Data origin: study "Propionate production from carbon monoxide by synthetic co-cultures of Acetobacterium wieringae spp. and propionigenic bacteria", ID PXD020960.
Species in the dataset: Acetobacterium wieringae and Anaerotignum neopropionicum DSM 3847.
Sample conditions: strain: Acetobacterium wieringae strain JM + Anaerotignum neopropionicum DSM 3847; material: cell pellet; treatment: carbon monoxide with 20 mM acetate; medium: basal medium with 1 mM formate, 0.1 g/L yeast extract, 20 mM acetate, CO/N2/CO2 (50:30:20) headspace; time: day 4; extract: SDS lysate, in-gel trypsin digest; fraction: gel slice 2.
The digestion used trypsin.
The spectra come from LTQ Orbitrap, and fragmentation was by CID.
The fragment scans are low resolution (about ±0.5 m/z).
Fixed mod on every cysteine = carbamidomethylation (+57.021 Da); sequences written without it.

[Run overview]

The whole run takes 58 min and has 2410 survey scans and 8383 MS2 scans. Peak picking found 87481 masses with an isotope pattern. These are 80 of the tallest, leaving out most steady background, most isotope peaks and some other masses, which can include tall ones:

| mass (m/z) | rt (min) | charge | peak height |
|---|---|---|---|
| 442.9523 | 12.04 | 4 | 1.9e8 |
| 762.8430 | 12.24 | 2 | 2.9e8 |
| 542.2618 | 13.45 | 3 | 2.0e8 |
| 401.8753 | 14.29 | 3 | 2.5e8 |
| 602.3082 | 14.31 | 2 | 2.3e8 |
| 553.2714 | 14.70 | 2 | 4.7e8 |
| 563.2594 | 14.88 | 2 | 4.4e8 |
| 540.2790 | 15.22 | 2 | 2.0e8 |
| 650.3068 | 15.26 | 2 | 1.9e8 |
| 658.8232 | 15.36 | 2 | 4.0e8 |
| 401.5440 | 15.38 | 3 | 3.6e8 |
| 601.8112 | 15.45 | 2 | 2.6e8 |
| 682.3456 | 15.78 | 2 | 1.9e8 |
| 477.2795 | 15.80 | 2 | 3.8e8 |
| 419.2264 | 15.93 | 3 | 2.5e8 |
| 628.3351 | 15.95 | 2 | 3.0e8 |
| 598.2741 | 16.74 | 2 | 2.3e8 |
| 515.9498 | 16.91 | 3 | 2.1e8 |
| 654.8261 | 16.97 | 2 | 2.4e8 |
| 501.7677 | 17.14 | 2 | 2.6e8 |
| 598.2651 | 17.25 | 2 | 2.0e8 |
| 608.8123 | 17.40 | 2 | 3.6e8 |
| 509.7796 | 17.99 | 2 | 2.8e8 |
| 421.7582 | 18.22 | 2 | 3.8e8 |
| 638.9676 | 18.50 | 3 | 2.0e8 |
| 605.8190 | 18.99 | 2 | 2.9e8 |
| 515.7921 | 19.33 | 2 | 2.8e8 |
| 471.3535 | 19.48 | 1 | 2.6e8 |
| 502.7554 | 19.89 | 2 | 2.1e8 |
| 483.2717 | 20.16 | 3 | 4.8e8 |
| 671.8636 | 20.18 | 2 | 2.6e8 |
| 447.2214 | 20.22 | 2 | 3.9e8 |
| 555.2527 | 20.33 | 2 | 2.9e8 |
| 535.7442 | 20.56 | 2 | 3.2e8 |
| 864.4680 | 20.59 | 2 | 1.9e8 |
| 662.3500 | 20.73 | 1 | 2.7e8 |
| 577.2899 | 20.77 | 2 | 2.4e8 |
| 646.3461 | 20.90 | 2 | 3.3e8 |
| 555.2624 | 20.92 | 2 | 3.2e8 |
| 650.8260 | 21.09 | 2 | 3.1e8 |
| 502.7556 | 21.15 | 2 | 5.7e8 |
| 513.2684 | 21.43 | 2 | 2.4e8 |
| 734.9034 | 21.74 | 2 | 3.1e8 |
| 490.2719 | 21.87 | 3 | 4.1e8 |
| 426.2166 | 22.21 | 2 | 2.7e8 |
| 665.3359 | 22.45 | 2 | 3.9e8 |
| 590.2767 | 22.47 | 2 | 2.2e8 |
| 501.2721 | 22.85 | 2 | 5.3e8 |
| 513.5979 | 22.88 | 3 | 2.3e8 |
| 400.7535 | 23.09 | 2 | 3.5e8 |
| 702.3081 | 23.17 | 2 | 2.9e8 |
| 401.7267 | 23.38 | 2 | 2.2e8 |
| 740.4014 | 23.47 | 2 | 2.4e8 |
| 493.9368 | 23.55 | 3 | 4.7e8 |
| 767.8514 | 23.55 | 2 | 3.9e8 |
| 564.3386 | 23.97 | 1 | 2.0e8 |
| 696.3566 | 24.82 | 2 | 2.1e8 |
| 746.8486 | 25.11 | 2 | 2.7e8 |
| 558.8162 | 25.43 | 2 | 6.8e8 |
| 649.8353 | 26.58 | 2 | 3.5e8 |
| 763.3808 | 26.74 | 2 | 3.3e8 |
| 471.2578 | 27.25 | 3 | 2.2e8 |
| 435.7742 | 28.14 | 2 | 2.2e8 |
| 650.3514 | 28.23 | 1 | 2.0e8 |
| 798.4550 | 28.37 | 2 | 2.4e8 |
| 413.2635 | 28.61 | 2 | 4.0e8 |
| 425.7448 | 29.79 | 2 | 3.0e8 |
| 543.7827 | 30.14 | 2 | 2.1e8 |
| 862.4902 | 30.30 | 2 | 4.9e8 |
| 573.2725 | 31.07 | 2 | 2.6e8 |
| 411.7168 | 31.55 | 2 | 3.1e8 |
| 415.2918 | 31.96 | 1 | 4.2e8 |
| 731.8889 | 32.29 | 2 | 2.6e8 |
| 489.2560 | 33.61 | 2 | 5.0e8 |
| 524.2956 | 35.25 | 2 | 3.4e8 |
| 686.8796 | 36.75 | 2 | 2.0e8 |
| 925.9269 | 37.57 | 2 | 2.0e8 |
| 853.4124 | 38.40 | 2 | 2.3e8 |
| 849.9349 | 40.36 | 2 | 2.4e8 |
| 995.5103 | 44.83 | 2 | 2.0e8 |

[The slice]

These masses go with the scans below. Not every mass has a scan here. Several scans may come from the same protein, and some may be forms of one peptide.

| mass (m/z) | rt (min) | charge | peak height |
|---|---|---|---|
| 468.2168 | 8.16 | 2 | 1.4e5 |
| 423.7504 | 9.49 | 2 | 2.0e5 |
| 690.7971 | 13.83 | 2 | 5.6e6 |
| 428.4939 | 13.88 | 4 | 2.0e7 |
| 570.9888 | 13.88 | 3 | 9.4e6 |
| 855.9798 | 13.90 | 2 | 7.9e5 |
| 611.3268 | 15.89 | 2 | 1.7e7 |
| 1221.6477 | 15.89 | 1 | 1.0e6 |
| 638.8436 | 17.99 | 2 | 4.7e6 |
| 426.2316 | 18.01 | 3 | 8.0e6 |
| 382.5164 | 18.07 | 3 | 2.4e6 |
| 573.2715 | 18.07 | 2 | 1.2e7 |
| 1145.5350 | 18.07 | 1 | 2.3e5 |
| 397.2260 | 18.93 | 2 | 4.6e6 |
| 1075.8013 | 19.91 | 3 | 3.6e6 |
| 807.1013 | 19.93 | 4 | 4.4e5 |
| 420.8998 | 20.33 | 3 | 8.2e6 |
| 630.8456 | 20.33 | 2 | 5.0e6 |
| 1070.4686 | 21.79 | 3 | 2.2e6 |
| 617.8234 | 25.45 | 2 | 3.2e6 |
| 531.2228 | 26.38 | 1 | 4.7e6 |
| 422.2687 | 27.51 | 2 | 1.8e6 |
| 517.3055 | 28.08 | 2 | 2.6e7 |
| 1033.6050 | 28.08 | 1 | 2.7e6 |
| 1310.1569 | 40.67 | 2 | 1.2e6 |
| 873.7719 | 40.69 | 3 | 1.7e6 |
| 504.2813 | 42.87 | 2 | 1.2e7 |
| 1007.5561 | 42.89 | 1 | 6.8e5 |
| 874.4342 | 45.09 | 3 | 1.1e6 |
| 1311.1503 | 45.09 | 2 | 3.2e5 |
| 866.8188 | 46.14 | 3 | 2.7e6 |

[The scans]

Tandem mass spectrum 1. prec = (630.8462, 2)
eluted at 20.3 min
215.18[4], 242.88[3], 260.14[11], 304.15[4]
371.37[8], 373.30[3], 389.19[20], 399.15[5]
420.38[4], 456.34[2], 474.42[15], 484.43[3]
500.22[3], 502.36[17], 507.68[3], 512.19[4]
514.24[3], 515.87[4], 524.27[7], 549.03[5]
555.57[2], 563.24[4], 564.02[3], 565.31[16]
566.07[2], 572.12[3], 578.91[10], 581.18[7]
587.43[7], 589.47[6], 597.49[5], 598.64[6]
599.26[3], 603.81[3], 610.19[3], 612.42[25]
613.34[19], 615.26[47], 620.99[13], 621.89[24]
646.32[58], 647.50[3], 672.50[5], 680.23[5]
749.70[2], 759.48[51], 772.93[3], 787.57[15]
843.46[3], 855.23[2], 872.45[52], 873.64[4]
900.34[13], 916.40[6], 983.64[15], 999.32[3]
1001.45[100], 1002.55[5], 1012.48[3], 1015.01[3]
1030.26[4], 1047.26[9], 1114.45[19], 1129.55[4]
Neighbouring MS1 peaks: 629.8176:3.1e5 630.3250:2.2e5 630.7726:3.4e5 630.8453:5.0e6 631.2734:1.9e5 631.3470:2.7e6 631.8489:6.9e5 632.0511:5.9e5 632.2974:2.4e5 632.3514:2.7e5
Assignments: 474.42 (y(4)) | 646.32 (y(6)) | 759.48 (y(7)) | 872.45 (y(8)) | 1001.45 (y(9)) | 1129.55 (y(10)) | 565.31 (y(10)++) | 260.14 (b(2)) | 389.19 (b(3)) | 502.36 (b(4)) | 615.26 (b(5)) | 672.50 (b(6)) | 787.57 (b(7)) | 916.40 (b(8)) | 1114.45 (b(10)) | 456.34 (y(4)-H2O) | 983.64 (y(9)-H2O) | 597.49 (b(5)-H2O) | 621.89 (precursor-H2O++) | 647.50 (y(6) iso1) | 873.64 (y(8) iso1) | 1002.55 (y(9) iso1)
Ranked matches:
1. MKELIGDEVVK (secure)
From: Chaperone protein HtpG (htpG, A0A1F2PP15)

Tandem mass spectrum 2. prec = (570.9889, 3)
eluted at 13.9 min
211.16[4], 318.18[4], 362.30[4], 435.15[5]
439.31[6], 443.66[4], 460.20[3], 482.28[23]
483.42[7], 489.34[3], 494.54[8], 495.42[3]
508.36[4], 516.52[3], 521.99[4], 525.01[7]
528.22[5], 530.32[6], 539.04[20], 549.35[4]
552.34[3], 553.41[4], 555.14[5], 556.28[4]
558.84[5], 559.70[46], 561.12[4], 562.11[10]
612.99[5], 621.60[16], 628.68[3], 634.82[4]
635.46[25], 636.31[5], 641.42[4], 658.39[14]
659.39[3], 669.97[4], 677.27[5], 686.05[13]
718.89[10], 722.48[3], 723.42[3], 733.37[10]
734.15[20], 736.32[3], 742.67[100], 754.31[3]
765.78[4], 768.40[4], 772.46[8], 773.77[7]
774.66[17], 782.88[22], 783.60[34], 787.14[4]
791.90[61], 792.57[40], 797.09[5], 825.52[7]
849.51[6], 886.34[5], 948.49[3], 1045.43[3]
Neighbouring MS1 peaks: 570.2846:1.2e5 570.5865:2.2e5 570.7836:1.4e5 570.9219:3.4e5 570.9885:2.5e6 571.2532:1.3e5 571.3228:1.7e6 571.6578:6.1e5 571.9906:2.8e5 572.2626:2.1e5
Assignments: 439.31 (y(3)) | 635.46 (y(5)) | 772.46 (y(6)) | 886.34 (y(7)) | 621.60 (y(10)++) | 686.05 (y(11)++) | 742.67 (y(12)++) | 791.90 (y(13)++) | 825.52 (b(7)) | 539.04 (b(9)++) | 718.89 (b(12)++) | 733.37 (y(12)-H2O++) | 782.88 (b(13)++ or y(13)-H2O++) | 636.31 (y(5) iso1)
Ranked matches:
1. KVLEINKNHPVYEK (secure)
From: Chaperone protein HtpG (htpG, A0A1F2PP15)

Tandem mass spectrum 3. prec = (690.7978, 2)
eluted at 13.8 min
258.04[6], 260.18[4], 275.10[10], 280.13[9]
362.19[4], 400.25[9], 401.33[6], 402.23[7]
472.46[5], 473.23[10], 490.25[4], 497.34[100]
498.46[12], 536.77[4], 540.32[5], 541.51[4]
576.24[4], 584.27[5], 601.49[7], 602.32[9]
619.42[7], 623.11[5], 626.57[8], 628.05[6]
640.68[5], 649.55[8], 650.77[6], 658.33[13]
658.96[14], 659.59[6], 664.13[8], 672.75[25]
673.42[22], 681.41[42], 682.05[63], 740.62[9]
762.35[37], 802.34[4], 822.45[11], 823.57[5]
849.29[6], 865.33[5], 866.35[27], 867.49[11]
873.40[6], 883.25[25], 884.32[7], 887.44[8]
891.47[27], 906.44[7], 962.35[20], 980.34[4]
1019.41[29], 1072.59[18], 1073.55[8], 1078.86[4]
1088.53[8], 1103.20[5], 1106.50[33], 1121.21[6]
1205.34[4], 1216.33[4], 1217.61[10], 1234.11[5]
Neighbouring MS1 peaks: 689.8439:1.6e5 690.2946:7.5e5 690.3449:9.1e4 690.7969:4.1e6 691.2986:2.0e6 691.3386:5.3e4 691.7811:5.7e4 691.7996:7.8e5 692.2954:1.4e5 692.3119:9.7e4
Assignments: 260.18 (y(2)) | 402.23 (y(4)) | 762.35 (y(7)) | 891.47 (y(8)) | 962.35 (y(9)) | 1019.41 (y(10)) | 1106.50 (y(11)) | 275.10 (b(2)) | 362.19 (b(3)) | 490.25 (b(5)) | 873.40 (y(8)-H2O) | 1088.53 (y(11)-H2O) | 258.04 (b(2)-NH3) | 682.05 (precursor-H2O++)
Ranked matches:
1. CNSGAEACEAALK (secure)
From: Acetylornithine aminotransferase (argD_2, A0A1F2PIX2)

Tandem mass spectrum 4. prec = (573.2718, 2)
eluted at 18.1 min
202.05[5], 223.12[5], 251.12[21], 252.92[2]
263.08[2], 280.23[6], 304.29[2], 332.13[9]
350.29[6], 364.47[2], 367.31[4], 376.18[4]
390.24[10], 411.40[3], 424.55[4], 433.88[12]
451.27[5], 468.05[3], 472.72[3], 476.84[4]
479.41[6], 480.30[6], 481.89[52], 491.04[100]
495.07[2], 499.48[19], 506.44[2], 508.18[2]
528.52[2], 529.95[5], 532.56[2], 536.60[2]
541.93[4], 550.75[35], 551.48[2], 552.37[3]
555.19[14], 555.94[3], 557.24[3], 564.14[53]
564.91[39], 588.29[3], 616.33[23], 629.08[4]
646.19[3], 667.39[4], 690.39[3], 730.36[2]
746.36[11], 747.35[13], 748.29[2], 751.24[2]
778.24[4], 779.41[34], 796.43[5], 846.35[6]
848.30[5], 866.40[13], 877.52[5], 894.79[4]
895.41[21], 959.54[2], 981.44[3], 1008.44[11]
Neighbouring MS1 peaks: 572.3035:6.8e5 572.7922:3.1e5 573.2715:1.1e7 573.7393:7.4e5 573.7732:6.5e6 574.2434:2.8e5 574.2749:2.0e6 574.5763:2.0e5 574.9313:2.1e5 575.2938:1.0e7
Assignments: 280.23 (y(2)) | 367.31 (y(3)) | 667.39 (y(5)) | 796.43 (y(6)) | 895.41 (y(7)) | 1008.44 (y(8)) | 251.12 (b(2)) | 479.41 (b(4)) | 616.33 (b(5)) | 779.41 (b(6)) | 866.40 (b(7)) | 433.88 (b(7)++) | 491.04 (b(8)++) | 778.24 (y(6)-H2O) | 877.52 (y(7)-H2O) | 332.13 (b(3)-H2O) | 848.30 (b(7)-H2O) | 223.12 (a(2)) | 451.27 (a(4)) | 564.14 (precursor-H2O++)
Ranked matches:
1. HLVEHYSNF (secure)
From: Chaperone protein HtpG (htpG, A0A1F2PP15)

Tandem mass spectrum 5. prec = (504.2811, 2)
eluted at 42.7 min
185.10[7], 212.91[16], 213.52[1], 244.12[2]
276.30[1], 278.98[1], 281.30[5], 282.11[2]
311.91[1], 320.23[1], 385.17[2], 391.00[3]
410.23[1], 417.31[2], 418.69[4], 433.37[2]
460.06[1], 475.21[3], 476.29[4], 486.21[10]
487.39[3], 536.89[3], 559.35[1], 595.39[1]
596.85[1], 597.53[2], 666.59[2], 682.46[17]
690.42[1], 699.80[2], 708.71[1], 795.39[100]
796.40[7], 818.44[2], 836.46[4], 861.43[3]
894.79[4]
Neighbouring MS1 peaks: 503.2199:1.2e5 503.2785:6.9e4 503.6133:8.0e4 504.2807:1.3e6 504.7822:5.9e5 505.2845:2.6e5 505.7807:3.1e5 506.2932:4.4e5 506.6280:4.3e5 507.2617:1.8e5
Assignments: 682.46 (y(5)) | 795.39 (y(6)) | 212.91 (b(2)) | 861.43 (b(7)) | 185.10 (a(2)) | 796.40 (y(6) iso1)
Ranked matches:
1. LVISDWFK (secure)
From: Inner membrane protein YjiY (yjiY, A0A136WHJ8, Anaerotignum neopropionicum)

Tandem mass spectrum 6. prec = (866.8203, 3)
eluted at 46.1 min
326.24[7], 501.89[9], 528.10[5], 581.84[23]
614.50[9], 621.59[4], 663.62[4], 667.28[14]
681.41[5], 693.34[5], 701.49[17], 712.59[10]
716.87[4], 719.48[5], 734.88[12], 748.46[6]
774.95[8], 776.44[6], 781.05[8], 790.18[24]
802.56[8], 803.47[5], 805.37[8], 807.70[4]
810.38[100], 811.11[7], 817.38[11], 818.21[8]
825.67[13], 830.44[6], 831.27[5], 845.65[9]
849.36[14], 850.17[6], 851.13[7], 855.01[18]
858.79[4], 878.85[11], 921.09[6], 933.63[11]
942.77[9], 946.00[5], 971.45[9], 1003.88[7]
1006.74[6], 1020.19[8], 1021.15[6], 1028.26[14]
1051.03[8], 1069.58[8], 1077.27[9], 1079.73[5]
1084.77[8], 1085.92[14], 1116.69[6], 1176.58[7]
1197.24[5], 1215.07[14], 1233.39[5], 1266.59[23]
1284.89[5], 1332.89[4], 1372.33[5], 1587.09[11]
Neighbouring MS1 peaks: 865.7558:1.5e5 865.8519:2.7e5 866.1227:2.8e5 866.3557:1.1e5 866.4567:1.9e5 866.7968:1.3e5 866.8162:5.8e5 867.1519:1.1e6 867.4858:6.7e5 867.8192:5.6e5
Assignments: 1266.59 (y(12)) | 790.18 (y(15)++) | 825.67 (y(16)++) | 1215.07 (y(24)++) | 810.38 (y(24)+++) | 1176.58 (b(13)) | 1332.89 (b(14)) | 667.28 (b(14)++) | 1069.58 (b(21)++) | 781.05 (y(15)-H2O++) | 946.00 (b(19)-H2O++)
Ranked matches:
1. AVPADVIVIAAGVRPAFNFTQGSGIK (uncertain)
From: FAD-dependent oxidoreductase (LNN31_09570, A0ABY6HC42), if the peptide is right

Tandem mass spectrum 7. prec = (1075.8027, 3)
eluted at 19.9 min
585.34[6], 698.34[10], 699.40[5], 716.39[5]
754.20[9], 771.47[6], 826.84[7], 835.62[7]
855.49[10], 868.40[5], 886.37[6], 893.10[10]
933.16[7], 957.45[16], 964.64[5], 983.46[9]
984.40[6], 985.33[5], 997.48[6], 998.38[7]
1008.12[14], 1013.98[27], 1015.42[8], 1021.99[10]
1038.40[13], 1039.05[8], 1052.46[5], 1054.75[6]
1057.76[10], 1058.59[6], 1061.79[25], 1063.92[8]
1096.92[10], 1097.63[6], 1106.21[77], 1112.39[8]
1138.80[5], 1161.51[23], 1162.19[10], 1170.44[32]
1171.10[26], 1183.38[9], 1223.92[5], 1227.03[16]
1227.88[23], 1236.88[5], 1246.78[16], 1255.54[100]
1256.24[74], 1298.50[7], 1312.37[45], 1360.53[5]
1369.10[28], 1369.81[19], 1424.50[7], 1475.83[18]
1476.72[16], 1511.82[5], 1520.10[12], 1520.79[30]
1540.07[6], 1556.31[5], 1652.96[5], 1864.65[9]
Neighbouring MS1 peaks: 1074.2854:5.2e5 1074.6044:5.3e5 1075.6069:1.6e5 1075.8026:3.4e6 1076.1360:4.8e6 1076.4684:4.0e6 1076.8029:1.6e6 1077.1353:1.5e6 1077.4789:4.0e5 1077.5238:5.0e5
Assignments: 754.20 (y(6)) | 855.49 (y(7)) | 983.46 (y(8)) | 1112.39 (y(9)) | 1183.38 (y(10)) | 1298.50 (y(11)) | 771.47 (y(13)++) | 835.62 (y(14)++) | 893.10 (y(15)++) | 957.45 (y(16)++) | 1106.21 (y(19)++) | 1170.44 (y(20)++) | 1227.03 (y(21)++) | 1255.54 (y(22)++) | 1312.37 (y(23)++) | 1369.10 (y(24)++) | 1520.10 (y(27)++) | 716.39 (b(7)) | 886.37 (b(9)) | 1015.42 (b(10)) | 964.64 (b(18)++) | 1057.76 (b(20)++) | 1236.88 (b(23)++) | 1475.83 (b(27)++) | 1540.07 (b(28)++) | 1096.92 (y(19)-H2O++) | 1161.51 (y(20)-H2O++) | 1246.78 (y(22)-H2O++) | 585.34 (b(6)-H2O) | 698.34 (b(7)-H2O) | 868.40 (b(9)-H2O) | 997.48 (b(10)-H2O) | 998.38 (b(10)-NH3) | 1021.99 (y(17)++ or b(19)++) | 984.40 (y(8) iso1)
Ranked matches:
1. SVSSQNLGLEAPEEDQKDDAEQTSEM[Oxidation]DEK (secure)
From: Chaperone protein HtpG (htpG, A0A1F2PP15)

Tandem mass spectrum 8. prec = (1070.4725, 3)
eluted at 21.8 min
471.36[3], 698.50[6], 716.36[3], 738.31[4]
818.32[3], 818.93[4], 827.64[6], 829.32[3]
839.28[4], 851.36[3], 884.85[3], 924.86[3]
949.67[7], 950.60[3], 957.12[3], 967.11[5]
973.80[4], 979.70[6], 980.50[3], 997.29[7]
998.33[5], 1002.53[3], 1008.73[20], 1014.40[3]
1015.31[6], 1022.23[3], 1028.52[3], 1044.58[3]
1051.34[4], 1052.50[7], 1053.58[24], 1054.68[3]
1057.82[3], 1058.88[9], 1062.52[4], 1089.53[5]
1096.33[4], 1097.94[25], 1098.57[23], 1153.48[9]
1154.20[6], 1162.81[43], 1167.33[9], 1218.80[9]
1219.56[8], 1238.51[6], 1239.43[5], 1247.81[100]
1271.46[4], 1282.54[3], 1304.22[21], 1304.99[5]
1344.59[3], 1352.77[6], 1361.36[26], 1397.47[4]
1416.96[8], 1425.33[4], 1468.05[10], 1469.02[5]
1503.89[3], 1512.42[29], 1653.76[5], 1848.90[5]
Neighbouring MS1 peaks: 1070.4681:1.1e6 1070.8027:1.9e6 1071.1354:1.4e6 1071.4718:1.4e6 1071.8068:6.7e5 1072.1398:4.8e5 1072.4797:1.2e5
Relative to scan 7, the neutral mass is about 15.99 Da lighter. The peaks in common include scan 7's b(7) and b(10). Shifted by that mass, divided by the ion's charge: that scan's b(27)++ to 1468.05, y(6) to 738.31, y(7) to 839.28, y(9) to 1096.33, y(10) to 1167.33.
Assignments: 738.31 (y(6)) | 839.28 (y(7)) | 1096.33 (y(9)) | 1167.33 (y(10)) | 1282.54 (y(11)) | 1397.47 (y(12)) | 1653.76 (y(14)) | 827.64 (y(14)++) | 884.85 (y(15)++) | 1062.52 (y(18)++) | 1097.94 (y(19)++) | 1162.81 (y(20)++) | 1218.80 (y(21)++) | 1247.81 (y(22)++) | 1304.22 (y(23)++) | 1361.36 (y(24)++) | 1425.33 (y(25)++) | 1512.42 (y(27)++) | 1008.73 (y(27)+++) | 716.36 (b(7)) | 1015.31 (b(10)) | 1022.23 (b(19)++) | 1344.59 (b(25)++) | 1468.05 (b(27)++) | 1053.58 (y(18)-H2O++) | 1153.48 (y(20)-H2O++)
Ranked matches:
1. SVSSQNLGLEAPEEDQKDDAEQTSEMDEK (secure)
From: Chaperone protein HtpG (htpG, A0A1F2PP15)

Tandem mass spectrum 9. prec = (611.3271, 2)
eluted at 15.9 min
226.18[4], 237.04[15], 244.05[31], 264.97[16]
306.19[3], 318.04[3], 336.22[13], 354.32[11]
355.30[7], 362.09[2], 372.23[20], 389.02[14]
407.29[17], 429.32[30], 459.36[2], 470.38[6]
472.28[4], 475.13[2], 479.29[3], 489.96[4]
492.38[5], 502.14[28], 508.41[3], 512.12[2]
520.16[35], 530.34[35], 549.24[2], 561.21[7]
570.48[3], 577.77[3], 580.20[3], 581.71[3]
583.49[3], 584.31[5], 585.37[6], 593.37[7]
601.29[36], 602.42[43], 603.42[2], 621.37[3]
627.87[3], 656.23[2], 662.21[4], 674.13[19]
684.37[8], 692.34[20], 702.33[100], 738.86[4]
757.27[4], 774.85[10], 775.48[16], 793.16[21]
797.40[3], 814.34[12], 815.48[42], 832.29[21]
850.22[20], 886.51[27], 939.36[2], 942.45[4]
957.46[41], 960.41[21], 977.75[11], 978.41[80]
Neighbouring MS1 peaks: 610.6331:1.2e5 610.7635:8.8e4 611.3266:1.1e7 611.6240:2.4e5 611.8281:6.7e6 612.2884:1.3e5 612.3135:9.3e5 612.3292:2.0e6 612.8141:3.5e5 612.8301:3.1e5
Assignments: 244.05 (y(2)) | 372.23 (y(3)) | 429.32 (y(4)) | 530.34 (y(5)) | 601.29 (y(6)) | 702.33 (y(7)) | 815.48 (y(8)) | 886.51 (y(9)) | 957.46 (y(10)) | 479.29 (y(10)++) | 264.97 (b(2)) | 336.22 (b(3)) | 407.29 (b(4)) | 520.16 (b(5)) | 621.37 (b(6)) | 692.34 (b(7)) | 793.16 (b(8)) | 850.22 (b(9)) | 978.41 (b(10)) | 226.18 (y(2)-H2O) | 584.31 (y(6)-NH3) | 684.37 (y(7)-H2O) | 797.40 (y(8)-H2O) | 318.04 (b(3)-H2O) | 389.02 (b(4)-H2O) | 502.14 (b(5)-H2O) | 775.48 (b(8)-H2O) | 832.29 (b(9)-H2O) | 960.41 (b(10)-H2O) | 237.04 (a(2)) | 492.38 (a(5)) | 602.42 (precursor-H2O++)
Ranked matches:
1. TYAAITATGQPK (secure)
From: a variant or close relative of Acetylornithine aminotransferase (argD_2, A0A1F2PIX2)

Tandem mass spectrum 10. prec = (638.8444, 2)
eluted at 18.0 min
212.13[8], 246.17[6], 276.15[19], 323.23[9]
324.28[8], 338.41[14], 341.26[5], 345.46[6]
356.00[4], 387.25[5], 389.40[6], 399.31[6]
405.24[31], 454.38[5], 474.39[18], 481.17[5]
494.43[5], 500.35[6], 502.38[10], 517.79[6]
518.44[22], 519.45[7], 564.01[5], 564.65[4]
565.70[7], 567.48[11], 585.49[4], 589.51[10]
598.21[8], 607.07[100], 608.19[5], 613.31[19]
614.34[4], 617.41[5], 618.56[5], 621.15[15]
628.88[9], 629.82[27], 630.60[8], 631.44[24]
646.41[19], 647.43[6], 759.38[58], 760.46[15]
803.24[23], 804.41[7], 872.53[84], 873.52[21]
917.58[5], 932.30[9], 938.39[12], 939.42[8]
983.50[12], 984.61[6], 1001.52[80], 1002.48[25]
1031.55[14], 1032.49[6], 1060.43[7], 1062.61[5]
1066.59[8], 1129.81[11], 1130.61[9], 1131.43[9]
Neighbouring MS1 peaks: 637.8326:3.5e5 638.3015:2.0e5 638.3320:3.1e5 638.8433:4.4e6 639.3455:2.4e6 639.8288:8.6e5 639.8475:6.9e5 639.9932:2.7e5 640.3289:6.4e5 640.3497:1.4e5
Compared with scan 1, this peptide measures about 16.00 Da heavier. The peaks in common include that scan's y(4), y(6), y(7), y(8), y(9) and y(10). Shifted by that mass: scan 1's b(2) to 276.15, b(3) to 405.24, b(4) to 518.44, b(5) to 631.44.
Assignments: 246.17 (y(2)) | 474.39 (y(4)) | 589.51 (y(5)) | 646.41 (y(6)) | 759.38 (y(7)) | 872.53 (y(8)) | 1001.52 (y(9)) | 1129.81 (y(10)) | 276.15 (b(2)) | 405.24 (b(3)) | 518.44 (b(4)) | 631.44 (b(5)) | 1031.55 (b(9)) | 983.50 (y(9)-H2O) | 387.25 (b(3)-H2O) | 500.35 (b(4)-H2O) | 613.31 (b(5)-H2O) | 629.82 (precursor-H2O++) | 519.45 (b(4) iso1) | 647.43 (y(6) iso1) | 760.46 (y(7) iso1) | 873.52 (y(8) iso1) | 1002.48 (y(9) iso1) | 1032.49 (b(9) iso1)
Ranked matches:
1. M[Oxidation]KELIGDEVVK (secure)
From: Chaperone protein HtpG (htpG, A0A1F2PP15)

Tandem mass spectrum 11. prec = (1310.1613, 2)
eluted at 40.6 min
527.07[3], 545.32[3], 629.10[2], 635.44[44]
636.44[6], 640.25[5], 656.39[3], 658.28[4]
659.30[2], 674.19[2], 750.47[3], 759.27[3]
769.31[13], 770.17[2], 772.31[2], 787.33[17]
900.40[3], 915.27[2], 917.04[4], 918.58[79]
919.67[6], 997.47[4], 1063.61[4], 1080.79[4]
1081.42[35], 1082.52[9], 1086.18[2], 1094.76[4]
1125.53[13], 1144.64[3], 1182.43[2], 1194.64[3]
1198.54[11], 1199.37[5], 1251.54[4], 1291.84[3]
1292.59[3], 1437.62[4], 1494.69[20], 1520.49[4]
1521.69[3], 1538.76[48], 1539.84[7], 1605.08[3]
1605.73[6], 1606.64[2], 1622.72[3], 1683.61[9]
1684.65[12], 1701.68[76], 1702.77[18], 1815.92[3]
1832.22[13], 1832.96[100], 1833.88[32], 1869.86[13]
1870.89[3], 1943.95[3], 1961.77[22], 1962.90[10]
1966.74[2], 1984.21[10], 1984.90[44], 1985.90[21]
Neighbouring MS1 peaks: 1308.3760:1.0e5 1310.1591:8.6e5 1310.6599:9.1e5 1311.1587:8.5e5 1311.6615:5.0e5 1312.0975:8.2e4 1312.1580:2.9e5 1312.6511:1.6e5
Assignments: 635.44 (y(5)) | 750.47 (y(6)) | 918.58 (y(8)) | 1081.42 (y(9)) | 1194.64 (y(10)) | 1251.54 (y(11)) | 1437.62 (y(13)) | 1494.69 (y(14)) | 1622.72 (y(15)) | 1832.96 (y(17)) | 917.04 (y(17)++) | 1961.77 (y(18)) | 545.32 (b(5)) | 658.28 (b(6)) | 787.33 (b(7)) | 997.47 (b(9)) | 1125.53 (b(10)) | 1182.43 (b(11)) | 1538.76 (b(15)) | 1701.68 (b(16)) | 1869.86 (b(18)) | 1984.90 (b(19)) | 900.40 (y(8)-H2O) | 1605.73 (y(15)-NH3) | 1815.92 (y(17)-NH3) | 1943.95 (y(18)-H2O) | 527.07 (b(5)-H2O) | 640.25 (b(6)-H2O) | 769.31 (b(7)-H2O) | 1684.65 (b(16)-NH3) | 759.27 (a(7)) | 636.44 (y(5) iso1) | 770.17 (b(7)-H2O iso1) | 919.67 (y(8) iso1) | 1082.52 (y(9) iso1) | 1539.84 (b(15) iso1) | 1606.64 (y(15)-NH3 iso1) | 1702.77 (b(16) iso1) | 1833.88 (y(17) iso1) | 1870.89 (b(18) iso1) | 1962.90 (y(18) iso1) | 1985.90 (b(19) iso1)
Ranked matches:
1. TCGIILEPIQGEGGIYPADPDYLK (secure)
From: Acetylornithine aminotransferase (argD_2, A0A1F2PIX2)

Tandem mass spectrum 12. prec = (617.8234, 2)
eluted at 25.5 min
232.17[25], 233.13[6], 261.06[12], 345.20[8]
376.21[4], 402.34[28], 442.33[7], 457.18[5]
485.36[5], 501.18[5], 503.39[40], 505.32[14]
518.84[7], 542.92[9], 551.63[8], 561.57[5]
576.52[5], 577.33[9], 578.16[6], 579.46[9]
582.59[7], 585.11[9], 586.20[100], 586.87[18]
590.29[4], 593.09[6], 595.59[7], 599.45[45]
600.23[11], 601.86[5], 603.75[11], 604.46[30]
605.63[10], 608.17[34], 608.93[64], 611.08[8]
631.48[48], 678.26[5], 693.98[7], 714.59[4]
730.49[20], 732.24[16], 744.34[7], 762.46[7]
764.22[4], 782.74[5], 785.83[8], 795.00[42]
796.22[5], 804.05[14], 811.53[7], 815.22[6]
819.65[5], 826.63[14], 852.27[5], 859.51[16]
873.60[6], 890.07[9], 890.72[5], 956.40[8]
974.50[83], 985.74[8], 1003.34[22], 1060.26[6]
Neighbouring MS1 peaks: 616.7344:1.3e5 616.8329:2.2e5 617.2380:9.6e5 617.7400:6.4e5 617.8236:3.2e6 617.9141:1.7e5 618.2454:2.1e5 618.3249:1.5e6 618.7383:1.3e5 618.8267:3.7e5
Assignments: 232.17 (y(2)) | 345.20 (y(3)) | 402.34 (y(4)) | 503.39 (y(5)) | 631.48 (y(6)) | 730.49 (y(7)) | 859.51 (y(8)) | 974.50 (y(9)) | 376.21 (b(3)) | 505.32 (b(4)) | 604.46 (b(5)) | 485.36 (y(5)-H2O) | 873.60 (b(8)-NH3) | 608.93 (precursor-H2O++) | 605.63 (b(5) iso1)
Ranked matches:
1. IFDEVQTGIGR (secure)
From: Acetylornithine aminotransferase (argD_2, A0A1F2PIX2)

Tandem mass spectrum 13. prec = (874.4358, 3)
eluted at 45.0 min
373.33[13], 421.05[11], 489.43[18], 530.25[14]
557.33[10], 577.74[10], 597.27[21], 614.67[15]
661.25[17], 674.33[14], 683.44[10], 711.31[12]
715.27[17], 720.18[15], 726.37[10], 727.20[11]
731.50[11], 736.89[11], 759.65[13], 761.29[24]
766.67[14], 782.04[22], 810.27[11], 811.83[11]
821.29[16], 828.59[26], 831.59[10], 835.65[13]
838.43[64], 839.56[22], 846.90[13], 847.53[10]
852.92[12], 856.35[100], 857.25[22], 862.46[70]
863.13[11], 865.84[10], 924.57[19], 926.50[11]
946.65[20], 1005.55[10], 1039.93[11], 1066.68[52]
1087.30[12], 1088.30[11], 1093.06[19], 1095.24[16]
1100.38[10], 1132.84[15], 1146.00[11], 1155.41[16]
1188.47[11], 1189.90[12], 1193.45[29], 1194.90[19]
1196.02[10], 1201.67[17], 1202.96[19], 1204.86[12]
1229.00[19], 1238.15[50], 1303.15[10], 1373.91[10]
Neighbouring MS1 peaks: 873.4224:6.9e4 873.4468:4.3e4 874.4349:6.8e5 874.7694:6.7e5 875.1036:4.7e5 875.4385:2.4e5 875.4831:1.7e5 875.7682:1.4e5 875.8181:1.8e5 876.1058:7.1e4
Assignments: 489.43 (y(5)) | 946.65 (y(9)) | 1188.47 (y(11)) | 924.57 (y(18)++) | 782.04 (b(15)++) | 838.43 (b(16)++) | 1066.68 (b(20)++) | 1146.00 (b(22)++) | 1202.96 (b(23)++) | 1238.15 (b(24)++) | 926.50 (b(9)-H2O) | 530.25 (y(10)++ or a(5)) | 831.59 (y(8) or b(8))
Ranked matches:
1. TLTIEDTGIGMTEAELDDNLGTIAK (probable)
From: Chaperone protein HtpG (htpG, A0A1F2PP15)

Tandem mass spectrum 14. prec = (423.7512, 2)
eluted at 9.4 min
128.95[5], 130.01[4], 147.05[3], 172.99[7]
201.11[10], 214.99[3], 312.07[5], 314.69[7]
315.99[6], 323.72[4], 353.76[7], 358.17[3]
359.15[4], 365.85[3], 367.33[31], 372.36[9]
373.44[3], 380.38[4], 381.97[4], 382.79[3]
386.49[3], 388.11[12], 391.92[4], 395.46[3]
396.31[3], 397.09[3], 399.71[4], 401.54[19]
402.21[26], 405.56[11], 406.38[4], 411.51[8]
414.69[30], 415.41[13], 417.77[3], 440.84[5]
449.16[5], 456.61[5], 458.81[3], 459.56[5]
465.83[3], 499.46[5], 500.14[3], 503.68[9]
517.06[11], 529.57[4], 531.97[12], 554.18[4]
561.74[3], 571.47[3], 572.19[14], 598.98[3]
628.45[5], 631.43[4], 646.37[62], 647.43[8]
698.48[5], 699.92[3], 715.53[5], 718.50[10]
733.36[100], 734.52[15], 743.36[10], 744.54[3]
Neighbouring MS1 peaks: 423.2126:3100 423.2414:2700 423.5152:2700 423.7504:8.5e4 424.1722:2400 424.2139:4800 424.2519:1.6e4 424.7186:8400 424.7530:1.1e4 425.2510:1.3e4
Assignments: 147.05 (y(1)) | 388.11 (y(3)) | 517.06 (y(4)) | 646.37 (y(5)) | 733.36 (y(6)) | 367.33 (y(6)++) | 201.11 (b(2)) | 572.19 (b(5)) | 312.07 (b(3)-H2O) | 554.18 (b(5)-H2O) | 172.99 (a(2)) | 414.69 (precursor-H2O++) | 647.43 (y(5) iso1) | 734.52 (y(6) iso1)
Ranked matches:
1. ISEELKK (secure)
From: Chaperone protein HtpG (htpG, A0A1F2PP15)

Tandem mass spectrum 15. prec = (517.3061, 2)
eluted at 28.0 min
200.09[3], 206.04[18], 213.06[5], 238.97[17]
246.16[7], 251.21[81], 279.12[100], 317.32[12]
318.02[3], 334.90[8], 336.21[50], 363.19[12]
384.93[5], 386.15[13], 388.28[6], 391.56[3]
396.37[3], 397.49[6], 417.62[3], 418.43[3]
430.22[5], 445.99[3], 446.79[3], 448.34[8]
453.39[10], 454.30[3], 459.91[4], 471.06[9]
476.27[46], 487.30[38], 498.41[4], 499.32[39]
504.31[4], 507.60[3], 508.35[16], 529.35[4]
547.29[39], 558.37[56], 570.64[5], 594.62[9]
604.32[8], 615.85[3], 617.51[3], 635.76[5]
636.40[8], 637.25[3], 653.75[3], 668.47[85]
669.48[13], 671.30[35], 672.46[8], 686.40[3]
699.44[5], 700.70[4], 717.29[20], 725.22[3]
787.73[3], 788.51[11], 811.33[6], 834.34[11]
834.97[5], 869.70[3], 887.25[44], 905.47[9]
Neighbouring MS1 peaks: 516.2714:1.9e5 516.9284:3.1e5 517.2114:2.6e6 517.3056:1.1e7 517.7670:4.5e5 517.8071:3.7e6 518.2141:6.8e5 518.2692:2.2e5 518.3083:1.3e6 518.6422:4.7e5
Assignments: 246.16 (y(2)) | 317.32 (y(3)) | 430.22 (y(4)) | 558.37 (y(5)) | 671.30 (y(6)) | 336.21 (y(6)++) | 834.34 (y(7)) | 905.47 (y(8)) | 453.39 (y(8)++) | 200.09 (b(2)) | 363.19 (b(3)) | 476.27 (b(4)) | 604.32 (b(5)) | 717.29 (b(6)) | 788.51 (b(7)) | 699.44 (b(6)-H2O) | 448.34 (a(4)) | 508.35 (precursor-H2O++) | 672.46 (y(6) iso1)
Ranked matches:
1. QAYIKIANI (secure)
From: GH26 domain-containing protein (CLNEO_16160, A0A136WF65, Anaerotignum neopropionicum)

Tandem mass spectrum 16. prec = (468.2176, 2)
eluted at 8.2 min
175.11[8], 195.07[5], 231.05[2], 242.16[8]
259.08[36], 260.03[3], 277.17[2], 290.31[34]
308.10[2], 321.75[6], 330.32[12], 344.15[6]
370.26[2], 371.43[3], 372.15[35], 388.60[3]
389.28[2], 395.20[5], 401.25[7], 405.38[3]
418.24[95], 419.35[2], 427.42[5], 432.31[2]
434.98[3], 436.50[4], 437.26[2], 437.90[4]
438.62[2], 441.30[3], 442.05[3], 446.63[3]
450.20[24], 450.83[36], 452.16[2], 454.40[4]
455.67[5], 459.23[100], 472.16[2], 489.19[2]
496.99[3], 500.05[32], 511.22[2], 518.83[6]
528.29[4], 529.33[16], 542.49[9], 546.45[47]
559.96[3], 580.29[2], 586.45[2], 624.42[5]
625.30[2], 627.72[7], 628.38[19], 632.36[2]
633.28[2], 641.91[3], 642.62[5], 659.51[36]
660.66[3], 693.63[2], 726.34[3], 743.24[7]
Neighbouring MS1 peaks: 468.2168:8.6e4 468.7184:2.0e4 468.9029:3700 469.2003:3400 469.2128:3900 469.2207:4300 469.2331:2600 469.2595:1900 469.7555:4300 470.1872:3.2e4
Assignments: 175.11 (y(1)) | 290.31 (y(2)) | 418.24 (y(3)) | 546.45 (y(4)) | 659.51 (y(5)) | 330.32 (y(5)++) | 277.17 (b(2)) | 528.29 (y(4)-H2O) | 529.33 (y(4)-NH3) | 259.08 (b(2)-H2O) | 372.15 (b(3)-H2O) | 628.38 (b(5)-H2O) | 459.23 (precursor-H2O++) | 419.35 (y(3) iso1) | 660.66 (y(5) iso1)
Ranked matches:
1. EM[Oxidation]LQQDR (secure)
From: Chaperone protein HtpG (htpG, A0A1F2PP15)

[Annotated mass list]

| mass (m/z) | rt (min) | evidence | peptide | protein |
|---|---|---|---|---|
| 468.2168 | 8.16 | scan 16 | EM[Oxidation]LQQDR | htpG |
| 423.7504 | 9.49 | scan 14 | ISEELKK | htpG |
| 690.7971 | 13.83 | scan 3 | CNSGAEACEAALK | Acetylornithine aminotransferase (A0A1F2PIX2) |
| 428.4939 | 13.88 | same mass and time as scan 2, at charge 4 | KVLEINKNHPVYEK | htpG |
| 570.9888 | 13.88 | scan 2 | KVLEINKNHPVYEK | htpG |
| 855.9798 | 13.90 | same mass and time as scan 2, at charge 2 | KVLEINKNHPVYEK | htpG |
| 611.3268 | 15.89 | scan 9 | TYAAITATGQPK | a variant or close relative of Acetylornithine aminotransferase (A0A1F2PIX2) |
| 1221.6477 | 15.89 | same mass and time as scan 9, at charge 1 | TYAAITATGQPK | a variant or close relative of Acetylornithine aminotransferase (A0A1F2PIX2) |
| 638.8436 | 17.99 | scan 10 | M[Oxidation]KELIGDEVVK | htpG |
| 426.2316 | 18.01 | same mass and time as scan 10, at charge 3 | M[Oxidation]KELIGDEVVK | htpG |
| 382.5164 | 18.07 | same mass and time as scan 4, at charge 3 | HLVEHYSNF | htpG |
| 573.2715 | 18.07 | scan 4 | HLVEHYSNF | htpG |
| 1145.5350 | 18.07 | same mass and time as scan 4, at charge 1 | HLVEHYSNF | htpG |
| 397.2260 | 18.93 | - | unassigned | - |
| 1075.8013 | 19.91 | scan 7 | SVSSQNLGLEAPEEDQKDDAEQTSEM[Oxidation]DEK | htpG |
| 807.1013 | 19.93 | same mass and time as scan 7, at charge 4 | SVSSQNLGLEAPEEDQKDDAEQTSEM[Oxidation]DEK | htpG |
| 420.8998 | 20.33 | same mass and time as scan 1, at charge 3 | MKELIGDEVVK | htpG |
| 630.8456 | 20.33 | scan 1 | MKELIGDEVVK | htpG |
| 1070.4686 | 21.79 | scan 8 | SVSSQNLGLEAPEEDQKDDAEQTSEMDEK | htpG |
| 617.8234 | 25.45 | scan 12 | IFDEVQTGIGR | Acetylornithine aminotransferase (A0A1F2PIX2) |
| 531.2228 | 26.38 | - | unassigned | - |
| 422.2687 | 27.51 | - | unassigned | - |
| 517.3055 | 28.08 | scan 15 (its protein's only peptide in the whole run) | QAYIKIANI | GH26 domain-containing protein (A0A136WF65) (rests on one peptide) |
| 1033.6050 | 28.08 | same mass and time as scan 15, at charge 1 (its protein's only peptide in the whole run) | QAYIKIANI | GH26 domain-containing protein (A0A136WF65) (rests on one peptide) |
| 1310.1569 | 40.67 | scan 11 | TCGIILEPIQGEGGIYPADPDYLK | Acetylornithine aminotransferase (A0A1F2PIX2) |
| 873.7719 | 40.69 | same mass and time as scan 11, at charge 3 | TCGIILEPIQGEGGIYPADPDYLK | Acetylornithine aminotransferase (A0A1F2PIX2) |
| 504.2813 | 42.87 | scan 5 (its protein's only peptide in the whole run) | LVISDWFK | yjiY (rests on one peptide) |
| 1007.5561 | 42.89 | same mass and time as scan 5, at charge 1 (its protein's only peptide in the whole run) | LVISDWFK | yjiY (rests on one peptide) |
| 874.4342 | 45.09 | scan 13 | TLTIEDTGIGMTEAELDDNLGTIAK | htpG |
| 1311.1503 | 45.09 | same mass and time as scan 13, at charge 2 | TLTIEDTGIGMTEAELDDNLGTIAK | htpG |
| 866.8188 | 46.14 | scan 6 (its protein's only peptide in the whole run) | AVPADVIVIAAGVRPAFNFTQGSGIK (only a guess) | FAD-dependent oxidoreductase (A0ABY6HC42), if the peptide is right (rests on one peptide) |

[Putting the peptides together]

- Scans 1, 2, 4, 7, 8, 10, 13, 14 and 16: 7 peptides of Chaperone protein HtpG (htpG, A0A1F2PP15). These scans cover residues 72-96, 193-201, 346-352, 365-371, 489-517, 522-532 and 573-586 of its 631 residues.
- Scans 3, 9, 11 and 12: 4 peptides of Acetylornithine aminotransferase (argD_2, A0A1F2PIX2) or of its close relatives.